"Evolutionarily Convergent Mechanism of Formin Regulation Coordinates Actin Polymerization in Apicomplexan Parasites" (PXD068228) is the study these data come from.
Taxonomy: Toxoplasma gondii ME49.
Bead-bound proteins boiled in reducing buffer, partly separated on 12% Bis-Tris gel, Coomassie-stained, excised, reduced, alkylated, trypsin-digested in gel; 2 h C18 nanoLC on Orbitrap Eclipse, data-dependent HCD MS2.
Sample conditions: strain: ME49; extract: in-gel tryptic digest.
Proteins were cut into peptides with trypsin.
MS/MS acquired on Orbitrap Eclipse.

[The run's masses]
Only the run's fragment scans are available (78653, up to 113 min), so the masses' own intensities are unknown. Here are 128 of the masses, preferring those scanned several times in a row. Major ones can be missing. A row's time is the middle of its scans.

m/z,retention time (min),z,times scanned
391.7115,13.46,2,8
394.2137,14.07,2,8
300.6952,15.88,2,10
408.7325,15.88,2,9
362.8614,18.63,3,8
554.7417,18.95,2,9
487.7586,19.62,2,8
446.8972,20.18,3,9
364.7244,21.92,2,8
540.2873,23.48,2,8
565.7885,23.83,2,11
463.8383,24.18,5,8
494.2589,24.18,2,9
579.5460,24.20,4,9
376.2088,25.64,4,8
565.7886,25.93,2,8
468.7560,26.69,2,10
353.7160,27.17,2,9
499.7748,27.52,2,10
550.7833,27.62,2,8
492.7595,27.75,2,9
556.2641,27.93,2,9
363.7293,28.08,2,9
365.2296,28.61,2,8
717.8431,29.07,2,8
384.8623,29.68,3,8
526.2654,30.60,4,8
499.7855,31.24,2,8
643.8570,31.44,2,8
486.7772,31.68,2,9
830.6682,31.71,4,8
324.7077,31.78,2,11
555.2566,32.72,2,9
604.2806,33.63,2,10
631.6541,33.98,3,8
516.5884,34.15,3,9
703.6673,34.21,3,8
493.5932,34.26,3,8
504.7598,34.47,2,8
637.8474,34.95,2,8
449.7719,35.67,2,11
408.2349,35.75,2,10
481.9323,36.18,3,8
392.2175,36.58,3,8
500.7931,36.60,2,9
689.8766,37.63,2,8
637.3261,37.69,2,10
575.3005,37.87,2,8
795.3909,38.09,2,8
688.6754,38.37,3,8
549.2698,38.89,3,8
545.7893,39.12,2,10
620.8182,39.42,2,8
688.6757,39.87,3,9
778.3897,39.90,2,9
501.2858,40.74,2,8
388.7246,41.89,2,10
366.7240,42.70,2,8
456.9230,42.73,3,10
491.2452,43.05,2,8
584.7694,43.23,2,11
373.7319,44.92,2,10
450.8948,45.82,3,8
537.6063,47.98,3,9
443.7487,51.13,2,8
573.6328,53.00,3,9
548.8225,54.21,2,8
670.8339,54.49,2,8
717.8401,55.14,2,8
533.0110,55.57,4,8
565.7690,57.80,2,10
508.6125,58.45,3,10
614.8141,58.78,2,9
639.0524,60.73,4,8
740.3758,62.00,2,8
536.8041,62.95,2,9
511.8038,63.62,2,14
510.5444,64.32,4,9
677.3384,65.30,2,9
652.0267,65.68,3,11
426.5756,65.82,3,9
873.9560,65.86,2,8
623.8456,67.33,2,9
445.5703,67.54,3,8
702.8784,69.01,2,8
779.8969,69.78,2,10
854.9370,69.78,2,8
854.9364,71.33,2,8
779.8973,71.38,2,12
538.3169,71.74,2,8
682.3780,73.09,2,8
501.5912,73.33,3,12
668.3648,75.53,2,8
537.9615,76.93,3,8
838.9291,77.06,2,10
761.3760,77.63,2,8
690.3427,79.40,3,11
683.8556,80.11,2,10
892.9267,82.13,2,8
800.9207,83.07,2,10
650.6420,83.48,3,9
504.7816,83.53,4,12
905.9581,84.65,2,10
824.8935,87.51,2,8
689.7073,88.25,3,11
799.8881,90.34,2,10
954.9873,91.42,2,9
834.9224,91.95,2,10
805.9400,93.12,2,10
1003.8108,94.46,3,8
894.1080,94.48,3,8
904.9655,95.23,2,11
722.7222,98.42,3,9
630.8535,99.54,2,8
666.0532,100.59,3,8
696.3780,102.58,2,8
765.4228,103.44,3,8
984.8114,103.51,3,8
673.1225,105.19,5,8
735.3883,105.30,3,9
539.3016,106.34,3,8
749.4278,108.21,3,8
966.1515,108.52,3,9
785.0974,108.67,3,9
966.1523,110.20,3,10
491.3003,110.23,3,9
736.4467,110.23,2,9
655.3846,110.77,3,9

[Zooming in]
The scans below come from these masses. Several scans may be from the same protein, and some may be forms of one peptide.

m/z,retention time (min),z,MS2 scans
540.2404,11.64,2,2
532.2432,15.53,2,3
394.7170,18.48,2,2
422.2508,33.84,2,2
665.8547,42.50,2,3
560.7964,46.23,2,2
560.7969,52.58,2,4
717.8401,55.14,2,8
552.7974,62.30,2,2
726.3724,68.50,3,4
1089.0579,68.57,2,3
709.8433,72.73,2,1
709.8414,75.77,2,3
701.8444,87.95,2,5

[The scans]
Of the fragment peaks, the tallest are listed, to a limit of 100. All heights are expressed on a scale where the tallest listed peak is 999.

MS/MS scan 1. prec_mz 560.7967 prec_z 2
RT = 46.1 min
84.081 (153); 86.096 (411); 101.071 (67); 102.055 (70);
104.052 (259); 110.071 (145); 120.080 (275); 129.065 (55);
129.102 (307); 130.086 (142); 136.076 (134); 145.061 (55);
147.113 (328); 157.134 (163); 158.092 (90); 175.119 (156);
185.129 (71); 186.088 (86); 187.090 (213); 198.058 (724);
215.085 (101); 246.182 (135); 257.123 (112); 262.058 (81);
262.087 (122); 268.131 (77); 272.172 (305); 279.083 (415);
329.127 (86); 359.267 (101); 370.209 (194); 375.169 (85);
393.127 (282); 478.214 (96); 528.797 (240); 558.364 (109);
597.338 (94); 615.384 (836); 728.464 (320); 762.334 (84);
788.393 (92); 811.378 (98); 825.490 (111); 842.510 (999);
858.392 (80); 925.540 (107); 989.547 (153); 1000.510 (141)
Candidate: MM[Oxidation]NLGAQLVK, 95%
Assigned peaks:
immonium K-17	84.081
immonium L/I	86.096
immonium Q	101.071
immonium M	104.052
GA internal	129.065
y1-18	129.102
y1-17	130.086
y1	147.113
b2-64	215.085
y2	246.182
GAQ internal	257.123
M[Oxidation]N internal	262.087
b2	279.083
b3-64	329.127
y3	359.267
LGAQ internal	370.209
M[Oxidation]NL internal	375.169
b3	393.127
p-64^2+	528.797
y5	558.364
y6	615.384
y7	728.464
b7	762.334
y8-17	825.490
y8	842.510
b8-17	858.392
y9	989.547

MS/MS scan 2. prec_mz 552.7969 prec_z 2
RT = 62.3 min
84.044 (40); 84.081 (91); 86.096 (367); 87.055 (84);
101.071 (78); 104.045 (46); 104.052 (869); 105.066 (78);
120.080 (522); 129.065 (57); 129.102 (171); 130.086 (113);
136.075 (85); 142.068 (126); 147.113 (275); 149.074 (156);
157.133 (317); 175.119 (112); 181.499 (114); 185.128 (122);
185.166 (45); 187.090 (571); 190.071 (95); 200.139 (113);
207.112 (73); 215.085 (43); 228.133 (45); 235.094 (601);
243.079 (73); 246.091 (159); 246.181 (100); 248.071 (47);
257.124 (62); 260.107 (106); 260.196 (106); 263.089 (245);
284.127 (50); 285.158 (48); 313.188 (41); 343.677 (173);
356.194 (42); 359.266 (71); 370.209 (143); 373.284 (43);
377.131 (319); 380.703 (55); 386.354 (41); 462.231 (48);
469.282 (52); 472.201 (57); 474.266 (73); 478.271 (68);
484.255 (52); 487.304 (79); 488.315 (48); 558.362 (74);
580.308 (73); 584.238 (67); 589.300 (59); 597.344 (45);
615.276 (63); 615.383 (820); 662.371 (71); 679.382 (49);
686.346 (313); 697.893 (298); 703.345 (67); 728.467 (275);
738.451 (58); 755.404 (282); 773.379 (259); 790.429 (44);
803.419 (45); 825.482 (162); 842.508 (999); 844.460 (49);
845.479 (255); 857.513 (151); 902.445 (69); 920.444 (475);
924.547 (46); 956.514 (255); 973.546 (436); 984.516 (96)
Against scan 1, the neutral mass is about 16.00 Da lighter. Recurring here: that scan's y1, y2, y3, y5, y6, y7 and y8. Shifted by that mass: that scan's b2 to 263.089, b3 to 377.131, y9 to 973.546.
Candidate: MMNLGAQLVK, 99%
Assigned peaks:
immonium Q-17	84.044
immonium K-17	84.081
immonium L/I	86.096
immonium N	87.055
immonium Q	101.071
immonium M	104.052
GA internal	129.065
y1-18	129.102
y1-17	130.086
y1	147.113
NL-28 internal	200.139
NL internal	228.133
a2	235.094
MN internal	246.091
y2	246.181
GAQ internal	257.124
b2	263.089
NLG internal	285.158
AQL internal	313.188
NLGA internal	356.194
y3	359.266
LGAQ internal	370.209
b3	377.131
b4-18	472.201
y5	558.362
y6	615.383
y7	728.467
y8-17	825.482
y8	842.508
y9	973.546

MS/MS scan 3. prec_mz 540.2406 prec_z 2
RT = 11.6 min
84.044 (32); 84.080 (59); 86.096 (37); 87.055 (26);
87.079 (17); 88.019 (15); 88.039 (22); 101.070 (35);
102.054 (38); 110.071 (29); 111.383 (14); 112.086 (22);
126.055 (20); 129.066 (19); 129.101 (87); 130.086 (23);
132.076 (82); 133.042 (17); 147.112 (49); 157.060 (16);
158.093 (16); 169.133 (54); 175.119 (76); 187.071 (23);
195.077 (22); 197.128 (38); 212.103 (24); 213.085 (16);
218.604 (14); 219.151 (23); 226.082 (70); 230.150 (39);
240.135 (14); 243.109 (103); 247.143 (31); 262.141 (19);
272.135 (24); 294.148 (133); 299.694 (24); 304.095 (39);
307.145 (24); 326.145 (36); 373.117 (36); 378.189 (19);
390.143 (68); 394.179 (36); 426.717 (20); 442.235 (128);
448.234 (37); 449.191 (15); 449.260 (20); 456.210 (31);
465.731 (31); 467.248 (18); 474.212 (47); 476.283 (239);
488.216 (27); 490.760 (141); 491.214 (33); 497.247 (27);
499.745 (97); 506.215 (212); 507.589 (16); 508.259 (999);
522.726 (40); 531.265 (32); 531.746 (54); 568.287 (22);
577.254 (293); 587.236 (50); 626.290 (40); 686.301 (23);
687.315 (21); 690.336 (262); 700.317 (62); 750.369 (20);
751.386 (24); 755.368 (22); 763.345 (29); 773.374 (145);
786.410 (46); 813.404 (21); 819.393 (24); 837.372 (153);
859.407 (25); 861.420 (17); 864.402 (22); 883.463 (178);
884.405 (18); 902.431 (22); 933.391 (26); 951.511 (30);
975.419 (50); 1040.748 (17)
Candidate: NQM[Oxidation]LAGC[Carbamidomethyl]NR, 99%
Assigned peaks:
immonium Q-17	84.044
immonium L/I	86.096
a1	87.055
immonium Q	101.070
immonium R-17	112.086
immonium C(cam)	133.042
y1-17	158.093
y1	175.119
b2-17	226.082
b2	243.109
y2-17	272.135
b3-64	326.145
b3-17	373.117
b3	390.143
y3	449.191
y4	506.215
y5	577.254
y6	690.336
y7-64	773.374
y7	837.372

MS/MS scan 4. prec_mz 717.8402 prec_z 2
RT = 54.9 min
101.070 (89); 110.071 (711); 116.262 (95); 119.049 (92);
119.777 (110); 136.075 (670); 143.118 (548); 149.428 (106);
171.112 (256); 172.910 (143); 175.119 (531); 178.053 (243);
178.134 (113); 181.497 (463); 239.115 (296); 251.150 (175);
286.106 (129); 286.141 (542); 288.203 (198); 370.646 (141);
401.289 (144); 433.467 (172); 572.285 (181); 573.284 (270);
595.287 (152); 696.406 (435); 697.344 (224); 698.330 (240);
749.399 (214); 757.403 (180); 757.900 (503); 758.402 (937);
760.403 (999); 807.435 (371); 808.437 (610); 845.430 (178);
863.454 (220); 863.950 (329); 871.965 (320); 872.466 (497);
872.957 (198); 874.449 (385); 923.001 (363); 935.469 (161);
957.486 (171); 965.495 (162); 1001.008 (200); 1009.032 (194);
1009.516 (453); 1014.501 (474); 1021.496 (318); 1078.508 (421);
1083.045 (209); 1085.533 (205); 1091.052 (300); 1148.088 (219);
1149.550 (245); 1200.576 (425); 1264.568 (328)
Candidate: AVDAGM[Oxidation]NPM[Oxidation]DLLR, 99%
Assigned peaks:
a2	143.118
b2	171.112
y1	175.119
b3	286.141
y2	288.203
y3	401.289
y6-64	696.406
y6	760.403
y7	874.449
y8-64	957.486
y9-64	1014.501
y8	1021.496
y9	1078.508
y10	1149.550
y11-64	1200.576
y11	1264.568

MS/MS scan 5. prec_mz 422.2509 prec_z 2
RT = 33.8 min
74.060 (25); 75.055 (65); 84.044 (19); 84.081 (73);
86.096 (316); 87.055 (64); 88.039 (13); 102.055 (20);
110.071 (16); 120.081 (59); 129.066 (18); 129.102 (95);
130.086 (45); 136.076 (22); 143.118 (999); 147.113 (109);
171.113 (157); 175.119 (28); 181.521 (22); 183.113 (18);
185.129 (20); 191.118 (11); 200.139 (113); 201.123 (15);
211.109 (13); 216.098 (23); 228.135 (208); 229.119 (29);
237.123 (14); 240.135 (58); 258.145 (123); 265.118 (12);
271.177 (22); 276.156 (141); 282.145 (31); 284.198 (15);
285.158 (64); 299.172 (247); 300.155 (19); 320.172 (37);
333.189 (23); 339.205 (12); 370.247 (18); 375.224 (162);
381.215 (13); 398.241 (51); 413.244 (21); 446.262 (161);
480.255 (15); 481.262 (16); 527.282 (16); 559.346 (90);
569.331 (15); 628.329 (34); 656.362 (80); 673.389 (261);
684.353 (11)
Candidate: GINLAVEK, 99%
Assigned peaks:
immonium E-18	84.044
immonium K-17	84.081
immonium L/I	86.096
immonium N	87.055
immonium E	102.055
y1-18	129.102
y1-17	130.086
a2	143.118
y1	147.113
b2	171.113
LA internal	185.129
IN-28 internal	200.139
VE-28 internal	201.123
VE-18 internal	211.109
IN internal	228.135
VE internal	229.119
y2-18	258.145
y2	276.156
AVE-18 internal	282.145
LAV internal	284.198
b3	285.158
NLA internal	299.172
AVE internal	300.155
a4	370.247
y3	375.224
b4-17	381.215
b4	398.241
p-18^2+	413.244
y4	446.262
y5	559.346
y6-17	656.362
y6	673.389

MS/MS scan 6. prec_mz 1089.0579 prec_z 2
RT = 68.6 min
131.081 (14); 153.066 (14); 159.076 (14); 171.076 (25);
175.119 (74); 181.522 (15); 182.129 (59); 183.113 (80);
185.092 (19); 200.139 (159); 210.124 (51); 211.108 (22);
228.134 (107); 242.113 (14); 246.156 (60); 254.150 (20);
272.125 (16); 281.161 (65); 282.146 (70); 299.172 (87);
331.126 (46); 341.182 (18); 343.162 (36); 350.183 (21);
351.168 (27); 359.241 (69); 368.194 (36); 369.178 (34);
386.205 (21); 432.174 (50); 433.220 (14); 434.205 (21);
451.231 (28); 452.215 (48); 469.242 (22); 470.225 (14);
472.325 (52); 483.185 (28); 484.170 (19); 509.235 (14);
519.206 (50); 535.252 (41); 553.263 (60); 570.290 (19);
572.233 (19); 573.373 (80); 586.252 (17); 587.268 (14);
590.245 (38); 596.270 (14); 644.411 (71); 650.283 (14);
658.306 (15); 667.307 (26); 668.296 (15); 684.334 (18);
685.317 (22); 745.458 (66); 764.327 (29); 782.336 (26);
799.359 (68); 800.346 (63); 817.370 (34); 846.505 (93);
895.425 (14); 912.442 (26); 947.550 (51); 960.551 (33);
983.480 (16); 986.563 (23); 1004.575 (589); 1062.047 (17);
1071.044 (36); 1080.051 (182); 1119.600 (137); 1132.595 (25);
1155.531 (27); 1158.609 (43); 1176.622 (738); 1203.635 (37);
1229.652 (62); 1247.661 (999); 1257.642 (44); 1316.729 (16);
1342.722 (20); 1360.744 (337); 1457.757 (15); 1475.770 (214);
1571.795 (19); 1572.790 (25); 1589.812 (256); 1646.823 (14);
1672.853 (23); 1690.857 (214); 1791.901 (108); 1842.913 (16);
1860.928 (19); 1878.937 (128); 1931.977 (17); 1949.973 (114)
Candidate: QVASTTNDIAGDGTTTATLLAR, 99%
Assigned peaks:
AS-28 internal	131.081
AS internal	159.076
y1	175.119
a2	200.139
b2-18	210.124
b2-17	211.108
b2	228.134
y2	246.156
b3-18	281.161
b3-17	282.146
b3	299.172
TND internal	331.126
NDI internal	343.162
y3	359.241
b4-18	368.194
b4-17	369.178
b4	386.205
TTND internal	432.174
b5-18	469.242
b5-17	470.225
y4	472.325
b6-18	570.290
y5	573.373
y6	644.411
b7-18	684.334
b7-17	685.317
y7	745.458
b8-18	799.359
b8-17	800.346
b8	817.370
y8	846.505
b9-18	912.442
y9	947.550
b10-18	983.480
y10-18	986.563
y10	1004.575
p-18^2+	1080.051
y11	1119.600
b12-18	1155.531
y12-18	1158.609
y12	1176.622
y13-18	1229.652
y13	1247.661
y14-18	1342.722
y14	1360.744
y15-18	1457.757
y15	1475.770
y16-18	1571.795
y16-17	1572.790
y16	1589.812
y17-18	1672.853
y17	1690.857
y18	1791.901
y19-18	1860.928
y19	1878.937
y20	1949.973

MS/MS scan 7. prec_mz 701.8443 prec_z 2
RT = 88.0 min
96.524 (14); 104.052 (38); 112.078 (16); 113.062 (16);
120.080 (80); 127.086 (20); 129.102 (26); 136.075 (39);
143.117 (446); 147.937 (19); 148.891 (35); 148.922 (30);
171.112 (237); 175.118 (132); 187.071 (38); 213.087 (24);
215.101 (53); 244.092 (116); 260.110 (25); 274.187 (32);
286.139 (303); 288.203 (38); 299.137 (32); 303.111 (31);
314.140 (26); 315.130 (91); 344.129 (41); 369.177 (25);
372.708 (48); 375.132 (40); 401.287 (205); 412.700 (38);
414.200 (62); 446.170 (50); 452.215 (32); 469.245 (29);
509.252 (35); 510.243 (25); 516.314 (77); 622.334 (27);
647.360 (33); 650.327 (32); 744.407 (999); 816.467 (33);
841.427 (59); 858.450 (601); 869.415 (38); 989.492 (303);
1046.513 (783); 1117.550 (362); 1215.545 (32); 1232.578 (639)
Relative to scan 4, the neutral mass is about 31.99 Da lighter. The peaks in common include that scan's b2, b3, y1, y2 and y3. Shifted by that mass: that scan's y8 to 989.492, y9 to 1046.513, y10 to 1117.550, y11 to 1232.578.
Candidate: AVDAGMNPMDLLR, 99%
Assigned peaks:
immonium M	104.052
a2	143.117
b2	171.112
y1	175.118
DA internal	187.071
VD internal	215.101
DAG internal	244.092
b3	286.139
y2	288.203
GMN internal	303.111
PMD internal	344.129
y6^2+	372.708
DAGM internal	375.132
y3	401.287
b5	414.200
y4	516.314
y5	647.360
y6	744.407
y7-17	841.427
y7	858.450
y8	989.492
y9	1046.513
y10	1117.550
y11-17	1215.545
y11	1232.578

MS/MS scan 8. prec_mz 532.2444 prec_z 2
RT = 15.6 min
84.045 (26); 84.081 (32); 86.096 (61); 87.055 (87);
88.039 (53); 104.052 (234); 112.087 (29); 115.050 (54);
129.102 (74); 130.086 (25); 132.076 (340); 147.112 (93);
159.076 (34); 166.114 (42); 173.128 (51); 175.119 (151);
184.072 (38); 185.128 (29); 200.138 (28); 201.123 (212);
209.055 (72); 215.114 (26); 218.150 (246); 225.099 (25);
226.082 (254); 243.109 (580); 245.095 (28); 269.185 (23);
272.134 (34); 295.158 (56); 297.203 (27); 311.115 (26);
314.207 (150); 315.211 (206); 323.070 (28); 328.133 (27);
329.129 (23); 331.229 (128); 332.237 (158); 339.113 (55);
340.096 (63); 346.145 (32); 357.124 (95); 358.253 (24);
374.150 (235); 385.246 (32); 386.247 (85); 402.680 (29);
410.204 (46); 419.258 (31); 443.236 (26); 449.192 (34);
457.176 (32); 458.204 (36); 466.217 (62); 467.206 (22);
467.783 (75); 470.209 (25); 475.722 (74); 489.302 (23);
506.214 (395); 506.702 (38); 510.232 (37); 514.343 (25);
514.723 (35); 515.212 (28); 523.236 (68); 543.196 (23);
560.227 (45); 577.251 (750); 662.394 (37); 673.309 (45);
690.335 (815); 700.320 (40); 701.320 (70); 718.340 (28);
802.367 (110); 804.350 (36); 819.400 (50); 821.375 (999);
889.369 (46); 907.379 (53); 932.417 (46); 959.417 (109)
Relative to scan 3, this peptide measures about 15.99 Da lighter. The peaks in common include scan 3's b2, y1, y3, y4, y5 and y6. Shifted by that mass: scan 3's b3 to 374.150, y7 to 821.375.
Candidate: NQMLAGC[Carbamidomethyl]NR, 99%
Assigned peaks:
immonium Q-17	84.045
immonium L/I	86.096
a1	87.055
immonium M	104.052
immonium R-17	112.087
y1	175.119
LA internal	185.128
a2	215.114
b2-18	225.099
b2-17	226.082
b2	243.109
y4-17^2+	245.095
y2-17	272.134
b3-17	357.124
b3	374.150
y7-17^2+	402.680
y3	449.192
b4-17	470.209
y4	506.214
p-18^2+	523.236
y5-17	560.227
y5	577.251
y6-17	673.309
y6	690.335
y7-17	804.350
y7	821.375
b8	889.369

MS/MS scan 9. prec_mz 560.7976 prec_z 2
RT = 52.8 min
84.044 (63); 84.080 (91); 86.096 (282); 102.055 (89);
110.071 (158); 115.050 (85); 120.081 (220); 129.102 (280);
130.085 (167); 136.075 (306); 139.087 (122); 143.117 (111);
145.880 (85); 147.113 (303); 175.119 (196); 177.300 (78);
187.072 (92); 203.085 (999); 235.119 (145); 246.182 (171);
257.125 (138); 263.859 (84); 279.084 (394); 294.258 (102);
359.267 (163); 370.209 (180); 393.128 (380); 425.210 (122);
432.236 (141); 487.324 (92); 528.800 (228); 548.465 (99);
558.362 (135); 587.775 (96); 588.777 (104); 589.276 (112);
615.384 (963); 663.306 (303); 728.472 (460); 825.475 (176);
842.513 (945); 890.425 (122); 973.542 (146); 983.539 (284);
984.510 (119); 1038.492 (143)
The same precursor as scan 1, but 7 min later. A modification may sit on another residue here, which would move the fragments between the two sites. The peaks in common include that scan's b3, y1, y2, y3, y5, y6, y7 and y8.
Candidate: M[Oxidation]MNLGAQLVK, 80%; alternatively MM[Oxidation]NLGAQLVK, 15%
Assigned peaks for the first candidate:
immonium Q-17	84.044
immonium K-17	84.080
immonium L/I	86.096
y1-18	129.102
y1-17	130.085
y1	147.113
y2	246.182
GAQ internal	257.125
b2	279.084
y3	359.267
LGAQ internal	370.209
b3	393.128
y4	487.324
p-64^2+	528.800
y5	558.362
y6	615.384
y7	728.472
y8	842.513

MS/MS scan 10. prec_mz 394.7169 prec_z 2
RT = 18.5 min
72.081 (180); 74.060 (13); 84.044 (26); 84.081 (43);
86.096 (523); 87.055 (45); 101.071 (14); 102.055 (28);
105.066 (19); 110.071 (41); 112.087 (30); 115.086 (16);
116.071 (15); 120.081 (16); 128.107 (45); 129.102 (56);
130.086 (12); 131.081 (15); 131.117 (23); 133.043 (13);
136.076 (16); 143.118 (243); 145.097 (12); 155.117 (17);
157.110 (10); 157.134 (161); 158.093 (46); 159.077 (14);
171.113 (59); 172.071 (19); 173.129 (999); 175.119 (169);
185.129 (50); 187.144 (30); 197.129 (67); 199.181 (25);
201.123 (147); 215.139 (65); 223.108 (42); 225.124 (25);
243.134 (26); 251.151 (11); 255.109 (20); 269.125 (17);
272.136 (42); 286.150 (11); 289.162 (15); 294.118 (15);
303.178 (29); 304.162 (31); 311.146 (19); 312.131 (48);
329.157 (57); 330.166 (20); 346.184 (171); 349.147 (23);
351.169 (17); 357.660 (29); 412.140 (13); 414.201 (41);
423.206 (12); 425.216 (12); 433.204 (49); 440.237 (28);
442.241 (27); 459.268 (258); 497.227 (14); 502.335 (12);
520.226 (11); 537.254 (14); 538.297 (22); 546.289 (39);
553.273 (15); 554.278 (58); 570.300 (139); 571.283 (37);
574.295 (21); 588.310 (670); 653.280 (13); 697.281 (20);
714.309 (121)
Candidate: SIELGNR, 99%
Assigned peaks:
immonium E-18	84.044
immonium L/I	86.096
immonium N	87.055
immonium E	102.055
immonium R-17	112.087
LG-28 internal	143.118
y1-18	157.110
y1-17	158.093
LG internal	171.113
GN internal	172.071
a2	173.129
y1	175.119
b2	201.123
IE-28 internal	215.139
IE-18 internal	225.124
IE internal	243.134
y2-17	272.136
y2	289.162
y3-17	329.157
b3	330.166
y3	346.184
ELGN internal	414.201
y4-17	442.241
y4	459.268
y5-18	570.300
y5-17	571.283
y5	588.310

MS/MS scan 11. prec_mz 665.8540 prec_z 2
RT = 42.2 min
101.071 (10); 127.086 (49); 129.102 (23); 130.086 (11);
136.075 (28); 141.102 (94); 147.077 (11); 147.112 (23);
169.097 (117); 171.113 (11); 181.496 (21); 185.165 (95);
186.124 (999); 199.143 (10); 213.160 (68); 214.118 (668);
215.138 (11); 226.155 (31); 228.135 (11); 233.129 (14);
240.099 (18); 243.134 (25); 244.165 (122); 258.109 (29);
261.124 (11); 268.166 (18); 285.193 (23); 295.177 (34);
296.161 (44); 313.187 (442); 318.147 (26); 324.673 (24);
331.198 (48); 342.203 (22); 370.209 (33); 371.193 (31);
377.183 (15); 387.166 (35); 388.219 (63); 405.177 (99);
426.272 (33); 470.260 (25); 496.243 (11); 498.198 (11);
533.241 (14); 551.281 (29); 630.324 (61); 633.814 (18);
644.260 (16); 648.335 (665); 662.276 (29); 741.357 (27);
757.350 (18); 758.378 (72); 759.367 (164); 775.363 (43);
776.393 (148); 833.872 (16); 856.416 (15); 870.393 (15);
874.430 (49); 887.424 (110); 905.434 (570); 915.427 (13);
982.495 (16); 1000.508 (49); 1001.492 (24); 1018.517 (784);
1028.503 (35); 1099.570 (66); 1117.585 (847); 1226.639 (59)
Candidate: NVVIEQPYGSPK, 99%
Assigned peaks:
immonium Q	101.071
y1-18	129.102
y1-17	130.086
immonium Y	136.075
y1	147.112
VI-28 internal	185.165
a2	186.124
VV internal	199.143
VI internal	213.160
b2	214.118
IE-28 internal	215.138
y2-18	226.155
PY-28 internal	233.129
EQ-18 internal	240.099
IE internal	243.134
y2	244.165
EQ internal	258.109
PY internal	261.124
a3	285.193
b3-18	295.177
b3-17	296.161
b3	313.187
PYG internal	318.147
y6^2+	324.673
y3	331.198
VIE internal	342.203
y4-18	370.209
y4-17	371.193
y4	388.219
PYGS internal	405.177
b4	426.272
VIEQ internal	470.260
y5	551.281
y6-18	630.324
y6	648.335
y7-18	758.378
y7-17	759.367
y7	776.393
y8-18	887.424
y8	905.434
b9-18	982.495
b9	1000.508
y9-17	1001.492
y9	1018.517
y10-18	1099.570
y10	1117.585

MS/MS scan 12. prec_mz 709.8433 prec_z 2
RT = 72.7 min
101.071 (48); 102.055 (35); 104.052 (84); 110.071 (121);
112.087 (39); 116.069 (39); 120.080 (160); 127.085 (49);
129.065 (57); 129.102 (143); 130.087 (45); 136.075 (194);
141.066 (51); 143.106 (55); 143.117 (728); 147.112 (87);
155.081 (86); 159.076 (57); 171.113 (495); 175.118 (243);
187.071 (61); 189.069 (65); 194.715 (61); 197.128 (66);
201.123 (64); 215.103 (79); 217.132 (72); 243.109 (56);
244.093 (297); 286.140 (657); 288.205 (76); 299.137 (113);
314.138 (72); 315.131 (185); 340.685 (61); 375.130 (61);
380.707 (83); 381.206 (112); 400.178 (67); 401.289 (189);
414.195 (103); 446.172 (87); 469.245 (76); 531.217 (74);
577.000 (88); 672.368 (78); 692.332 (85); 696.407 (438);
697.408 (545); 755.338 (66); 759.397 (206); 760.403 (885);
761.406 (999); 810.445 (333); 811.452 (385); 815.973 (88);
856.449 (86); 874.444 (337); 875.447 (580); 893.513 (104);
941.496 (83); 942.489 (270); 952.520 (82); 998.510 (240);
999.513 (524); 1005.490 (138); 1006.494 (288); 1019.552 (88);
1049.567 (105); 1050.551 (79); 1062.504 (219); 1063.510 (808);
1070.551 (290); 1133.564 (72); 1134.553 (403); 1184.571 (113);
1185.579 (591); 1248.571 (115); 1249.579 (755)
Against scan 4, the neutral mass is about 15.99 Da lighter. Recurring here: scan 4's b2, b3, y1, y2, y3, y6 and y7. Shifted by that mass: that scan's y8 to 1005.490, y9 to 1062.504, y10 to 1133.564, y11 to 1248.571.
Candidate: AVDAGMNPM[Oxidation]DLLR, 99%
Assigned peaks:
immonium M	104.052
immonium R-17	112.087
a2	143.117
b2	171.113
y1	175.118
DAG internal	244.093
b3	286.140
y2	288.205
DAGM internal	375.130
y6^2+	380.707
y3	401.289
b5	414.195
y6-64	696.407
y6	760.403
y7-64	810.445
y7-18	856.449
y7	874.444
y9-64	998.510
y8	1005.490
y9	1062.504
y10	1133.564
y11-64	1184.571
y11	1248.571

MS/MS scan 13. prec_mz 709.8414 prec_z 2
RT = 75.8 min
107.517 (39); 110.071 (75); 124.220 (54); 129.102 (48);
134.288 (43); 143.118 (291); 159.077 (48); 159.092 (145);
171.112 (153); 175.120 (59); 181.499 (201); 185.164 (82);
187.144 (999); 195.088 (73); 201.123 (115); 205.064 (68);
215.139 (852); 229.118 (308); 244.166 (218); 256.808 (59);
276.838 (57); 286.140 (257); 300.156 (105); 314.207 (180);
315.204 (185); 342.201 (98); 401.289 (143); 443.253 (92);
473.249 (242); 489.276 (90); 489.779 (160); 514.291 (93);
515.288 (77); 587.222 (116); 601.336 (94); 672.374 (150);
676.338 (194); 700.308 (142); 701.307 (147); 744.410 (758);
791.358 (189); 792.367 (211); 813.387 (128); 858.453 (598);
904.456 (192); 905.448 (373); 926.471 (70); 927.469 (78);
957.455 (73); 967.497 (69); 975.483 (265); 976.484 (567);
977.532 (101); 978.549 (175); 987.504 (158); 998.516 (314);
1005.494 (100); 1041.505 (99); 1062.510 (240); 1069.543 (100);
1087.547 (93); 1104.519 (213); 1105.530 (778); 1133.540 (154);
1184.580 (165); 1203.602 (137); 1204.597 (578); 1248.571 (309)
The same precursor as scan 12, but 3 min later. A modification may sit on another residue here, which would move the fragments between the two sites. The peaks in common include that scan's b2, b3, y1, y3, y8, y9, y10 and y11.
Candidate: AVDAGM[Oxidation]NPMDLLR, 99%
Assigned peaks:
a2	143.118
b2	171.112
y1	175.120
b3	286.140
DLL internal	342.201
y3	401.289
y6	744.410
y7	858.453
y9-64	998.516
y8	1005.494
y9	1062.510
y10-64	1069.543
y10	1133.540
y11-64	1184.580
y11	1248.571
Probable co-eluting peptide: TLVEALDTMEAPK [z=2] - b2 215.139, y2 244.166, b3 314.207, y3 315.204, b4 443.253, b5 514.291, y6 676.338, y7 791.358, y9 975.483, y11 1203.602

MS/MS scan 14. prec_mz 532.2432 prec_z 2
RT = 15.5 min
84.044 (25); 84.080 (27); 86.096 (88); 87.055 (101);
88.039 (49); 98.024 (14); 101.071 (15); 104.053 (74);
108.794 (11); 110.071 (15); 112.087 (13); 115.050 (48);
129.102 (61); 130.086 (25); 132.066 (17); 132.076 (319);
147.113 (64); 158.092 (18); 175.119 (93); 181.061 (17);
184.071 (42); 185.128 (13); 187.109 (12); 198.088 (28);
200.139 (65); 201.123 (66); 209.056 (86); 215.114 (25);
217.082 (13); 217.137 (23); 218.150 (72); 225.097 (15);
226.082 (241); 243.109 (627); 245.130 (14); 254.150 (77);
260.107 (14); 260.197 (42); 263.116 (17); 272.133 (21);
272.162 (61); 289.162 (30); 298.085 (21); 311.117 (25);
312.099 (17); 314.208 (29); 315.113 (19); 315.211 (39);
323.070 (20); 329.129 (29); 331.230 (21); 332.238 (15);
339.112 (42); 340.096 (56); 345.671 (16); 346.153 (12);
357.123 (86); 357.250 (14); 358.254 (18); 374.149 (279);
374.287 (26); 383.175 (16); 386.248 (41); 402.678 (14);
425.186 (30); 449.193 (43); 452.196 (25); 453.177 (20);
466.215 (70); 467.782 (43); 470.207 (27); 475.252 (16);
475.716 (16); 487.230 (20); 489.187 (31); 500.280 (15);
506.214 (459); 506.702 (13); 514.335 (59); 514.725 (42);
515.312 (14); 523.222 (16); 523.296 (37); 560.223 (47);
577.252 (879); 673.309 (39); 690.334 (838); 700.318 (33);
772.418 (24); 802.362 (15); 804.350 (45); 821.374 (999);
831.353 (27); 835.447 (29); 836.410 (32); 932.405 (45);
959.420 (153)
The same precursor as scan 8 and at about the same time. Shared peaks include that scan's b2, b3, y1, y3, y4, y5, y6 and y7.
Candidate: NQMLAGC[Carbamidomethyl]NR, 99%
Assigned peaks:
immonium Q-17	84.044
immonium L/I	86.096
a1	87.055
immonium Q	101.071
immonium M	104.053
immonium R-17	112.087
y1-17	158.092
y1	175.119
LA internal	185.128
a2	215.114
ML-28 internal	217.137
b2-18	225.097
b2-17	226.082
b2	243.109
ML internal	245.130
QM internal	260.107
y2-17	272.133
y2	289.162
y6^2+	345.671
a3	346.153
b3-17	357.123
b3	374.149
y7-17^2+	402.678
y3	449.193
b4-17	470.207
b4	487.230
y4-17	489.187
y4	506.214
y5-17	560.223
y5	577.252
y6-17	673.309
y6	690.334
y7-17	804.350
y7	821.374
y8-17	932.405

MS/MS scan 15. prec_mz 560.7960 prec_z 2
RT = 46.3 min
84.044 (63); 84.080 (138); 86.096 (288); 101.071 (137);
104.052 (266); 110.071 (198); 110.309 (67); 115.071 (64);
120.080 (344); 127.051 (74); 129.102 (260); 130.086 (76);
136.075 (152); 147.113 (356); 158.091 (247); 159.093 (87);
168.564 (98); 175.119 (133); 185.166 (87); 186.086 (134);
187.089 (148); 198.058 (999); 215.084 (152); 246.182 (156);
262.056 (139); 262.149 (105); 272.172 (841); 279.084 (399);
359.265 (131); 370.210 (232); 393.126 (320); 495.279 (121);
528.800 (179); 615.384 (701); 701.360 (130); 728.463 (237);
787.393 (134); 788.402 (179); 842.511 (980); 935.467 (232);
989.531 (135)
The same precursor as scan 1 and at about the same time. Recurring here: that scan's b3, y1, y2, y3, y6, y7, y8 and y9.
Candidate: MM[Oxidation]NLGAQLVK, 95%
Assigned peaks:
immonium Q-17	84.044
immonium K-17	84.080
immonium L/I	86.096
immonium Q	101.071
immonium M	104.052
y1-18	129.102
y1-17	130.086
y1	147.113
b2-64	215.084
y2	246.182
b2	279.084
y3	359.265
LGAQ internal	370.210
b3	393.126
y9^2+	495.279
p-64^2+	528.800
y6	615.384
y7	728.463
y8	842.511
y9	989.531

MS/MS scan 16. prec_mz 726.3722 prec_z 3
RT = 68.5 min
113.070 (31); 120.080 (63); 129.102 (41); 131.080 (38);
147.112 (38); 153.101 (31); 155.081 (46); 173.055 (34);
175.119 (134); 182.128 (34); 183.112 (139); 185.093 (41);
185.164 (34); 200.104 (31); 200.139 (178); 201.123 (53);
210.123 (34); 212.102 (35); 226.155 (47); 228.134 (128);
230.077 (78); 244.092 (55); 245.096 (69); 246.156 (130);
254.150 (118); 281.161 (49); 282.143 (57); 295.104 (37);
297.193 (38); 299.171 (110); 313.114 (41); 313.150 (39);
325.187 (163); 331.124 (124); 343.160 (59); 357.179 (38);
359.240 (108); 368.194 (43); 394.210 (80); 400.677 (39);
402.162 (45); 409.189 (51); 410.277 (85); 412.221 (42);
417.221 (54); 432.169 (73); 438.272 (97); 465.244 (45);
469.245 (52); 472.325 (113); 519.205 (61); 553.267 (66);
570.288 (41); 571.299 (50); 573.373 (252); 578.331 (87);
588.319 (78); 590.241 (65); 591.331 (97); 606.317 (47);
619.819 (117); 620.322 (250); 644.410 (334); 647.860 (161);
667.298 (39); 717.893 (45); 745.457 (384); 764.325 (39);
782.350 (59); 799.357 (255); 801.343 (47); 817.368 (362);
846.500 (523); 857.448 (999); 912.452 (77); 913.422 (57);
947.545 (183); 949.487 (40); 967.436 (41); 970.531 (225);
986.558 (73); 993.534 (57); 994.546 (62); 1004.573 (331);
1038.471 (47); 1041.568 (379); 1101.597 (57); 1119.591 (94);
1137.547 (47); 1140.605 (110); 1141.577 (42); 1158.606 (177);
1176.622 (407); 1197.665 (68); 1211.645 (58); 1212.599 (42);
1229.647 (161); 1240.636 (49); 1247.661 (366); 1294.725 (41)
Same neutral mass as scan 6, in a different charge state and at about the same time. Recurring here: that scan's y6, y7, y8, y9, y10, y11, y12 and y13.
Candidate: QVASTTNDIAGDGTTTATLLAR, 99%
Assigned peaks:
GD internal	173.055
y1	175.119
a2	200.139
b2-18	210.123
b2	228.134
ND internal	230.077
AGD internal	244.092
y2	246.156
b3-18	281.161
b3-17	282.143
b3	299.171
TND-18 internal	313.114
TND internal	331.124
NDI internal	343.160
DIAG internal	357.179
y3	359.240
b4-18	368.194
TTND internal	432.169
b5-18	469.245
y4	472.325
b6-18	570.288
y5	573.373
y6	644.410
y7	745.457
b8-18	799.357
b8	817.368
y8	846.500
b9-17	913.422
y9	947.545
y10-18	986.558
y10	1004.573
y11-18	1101.597
y11	1119.591
y12-18	1158.606
y12	1176.622
y13-18	1229.647
y13	1247.661
Probable co-eluting peptide: GTPGVALPTLEGAGGR [z=2] - b4 313.150, b5 412.221, y5 417.221, y9 857.448, y10 970.531, y11 1041.568, y13 1197.665

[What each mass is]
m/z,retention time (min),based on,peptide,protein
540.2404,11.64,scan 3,NQM[Oxidation]LAGC[Carbamidomethyl]NR,HSP60
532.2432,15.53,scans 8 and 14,NQMLAGC[Carbamidomethyl]NR,HSP60
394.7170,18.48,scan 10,SIELGNR,HSP60
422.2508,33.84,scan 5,GINLAVEK,HSP60
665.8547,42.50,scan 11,NVVIEQPYGSPK,HSP60
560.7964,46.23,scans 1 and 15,MM[Oxidation]NLGAQLVK,HSP60
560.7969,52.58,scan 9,M[Oxidation]MNLGAQLVK (site uncertain),HSP60
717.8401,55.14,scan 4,AVDAGM[Oxidation]NPM[Oxidation]DLLR,HSP60
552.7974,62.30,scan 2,MMNLGAQLVK,HSP60
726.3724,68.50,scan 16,QVASTTNDIAGDGTTTATLLAR,HSP60
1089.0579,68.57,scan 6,QVASTTNDIAGDGTTTATLLAR,HSP60
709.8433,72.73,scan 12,AVDAGMNPM[Oxidation]DLLR,HSP60
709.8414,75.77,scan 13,AVDAGM[Oxidation]NPMDLLR,HSP60
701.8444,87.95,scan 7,AVDAGMNPMDLLR,HSP60

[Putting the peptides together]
- Scans 1, 2, 3, 4, 5, 6, 7, 8, 9, 10, 11, 12, 13, 14, 15 and 16: 7 peptides of Heat shock protein HSP60 (HSP60, A0A125YNH2). These scans cover residues 36-44, 59-70, 81-119 and 128-148 of its 575 residues.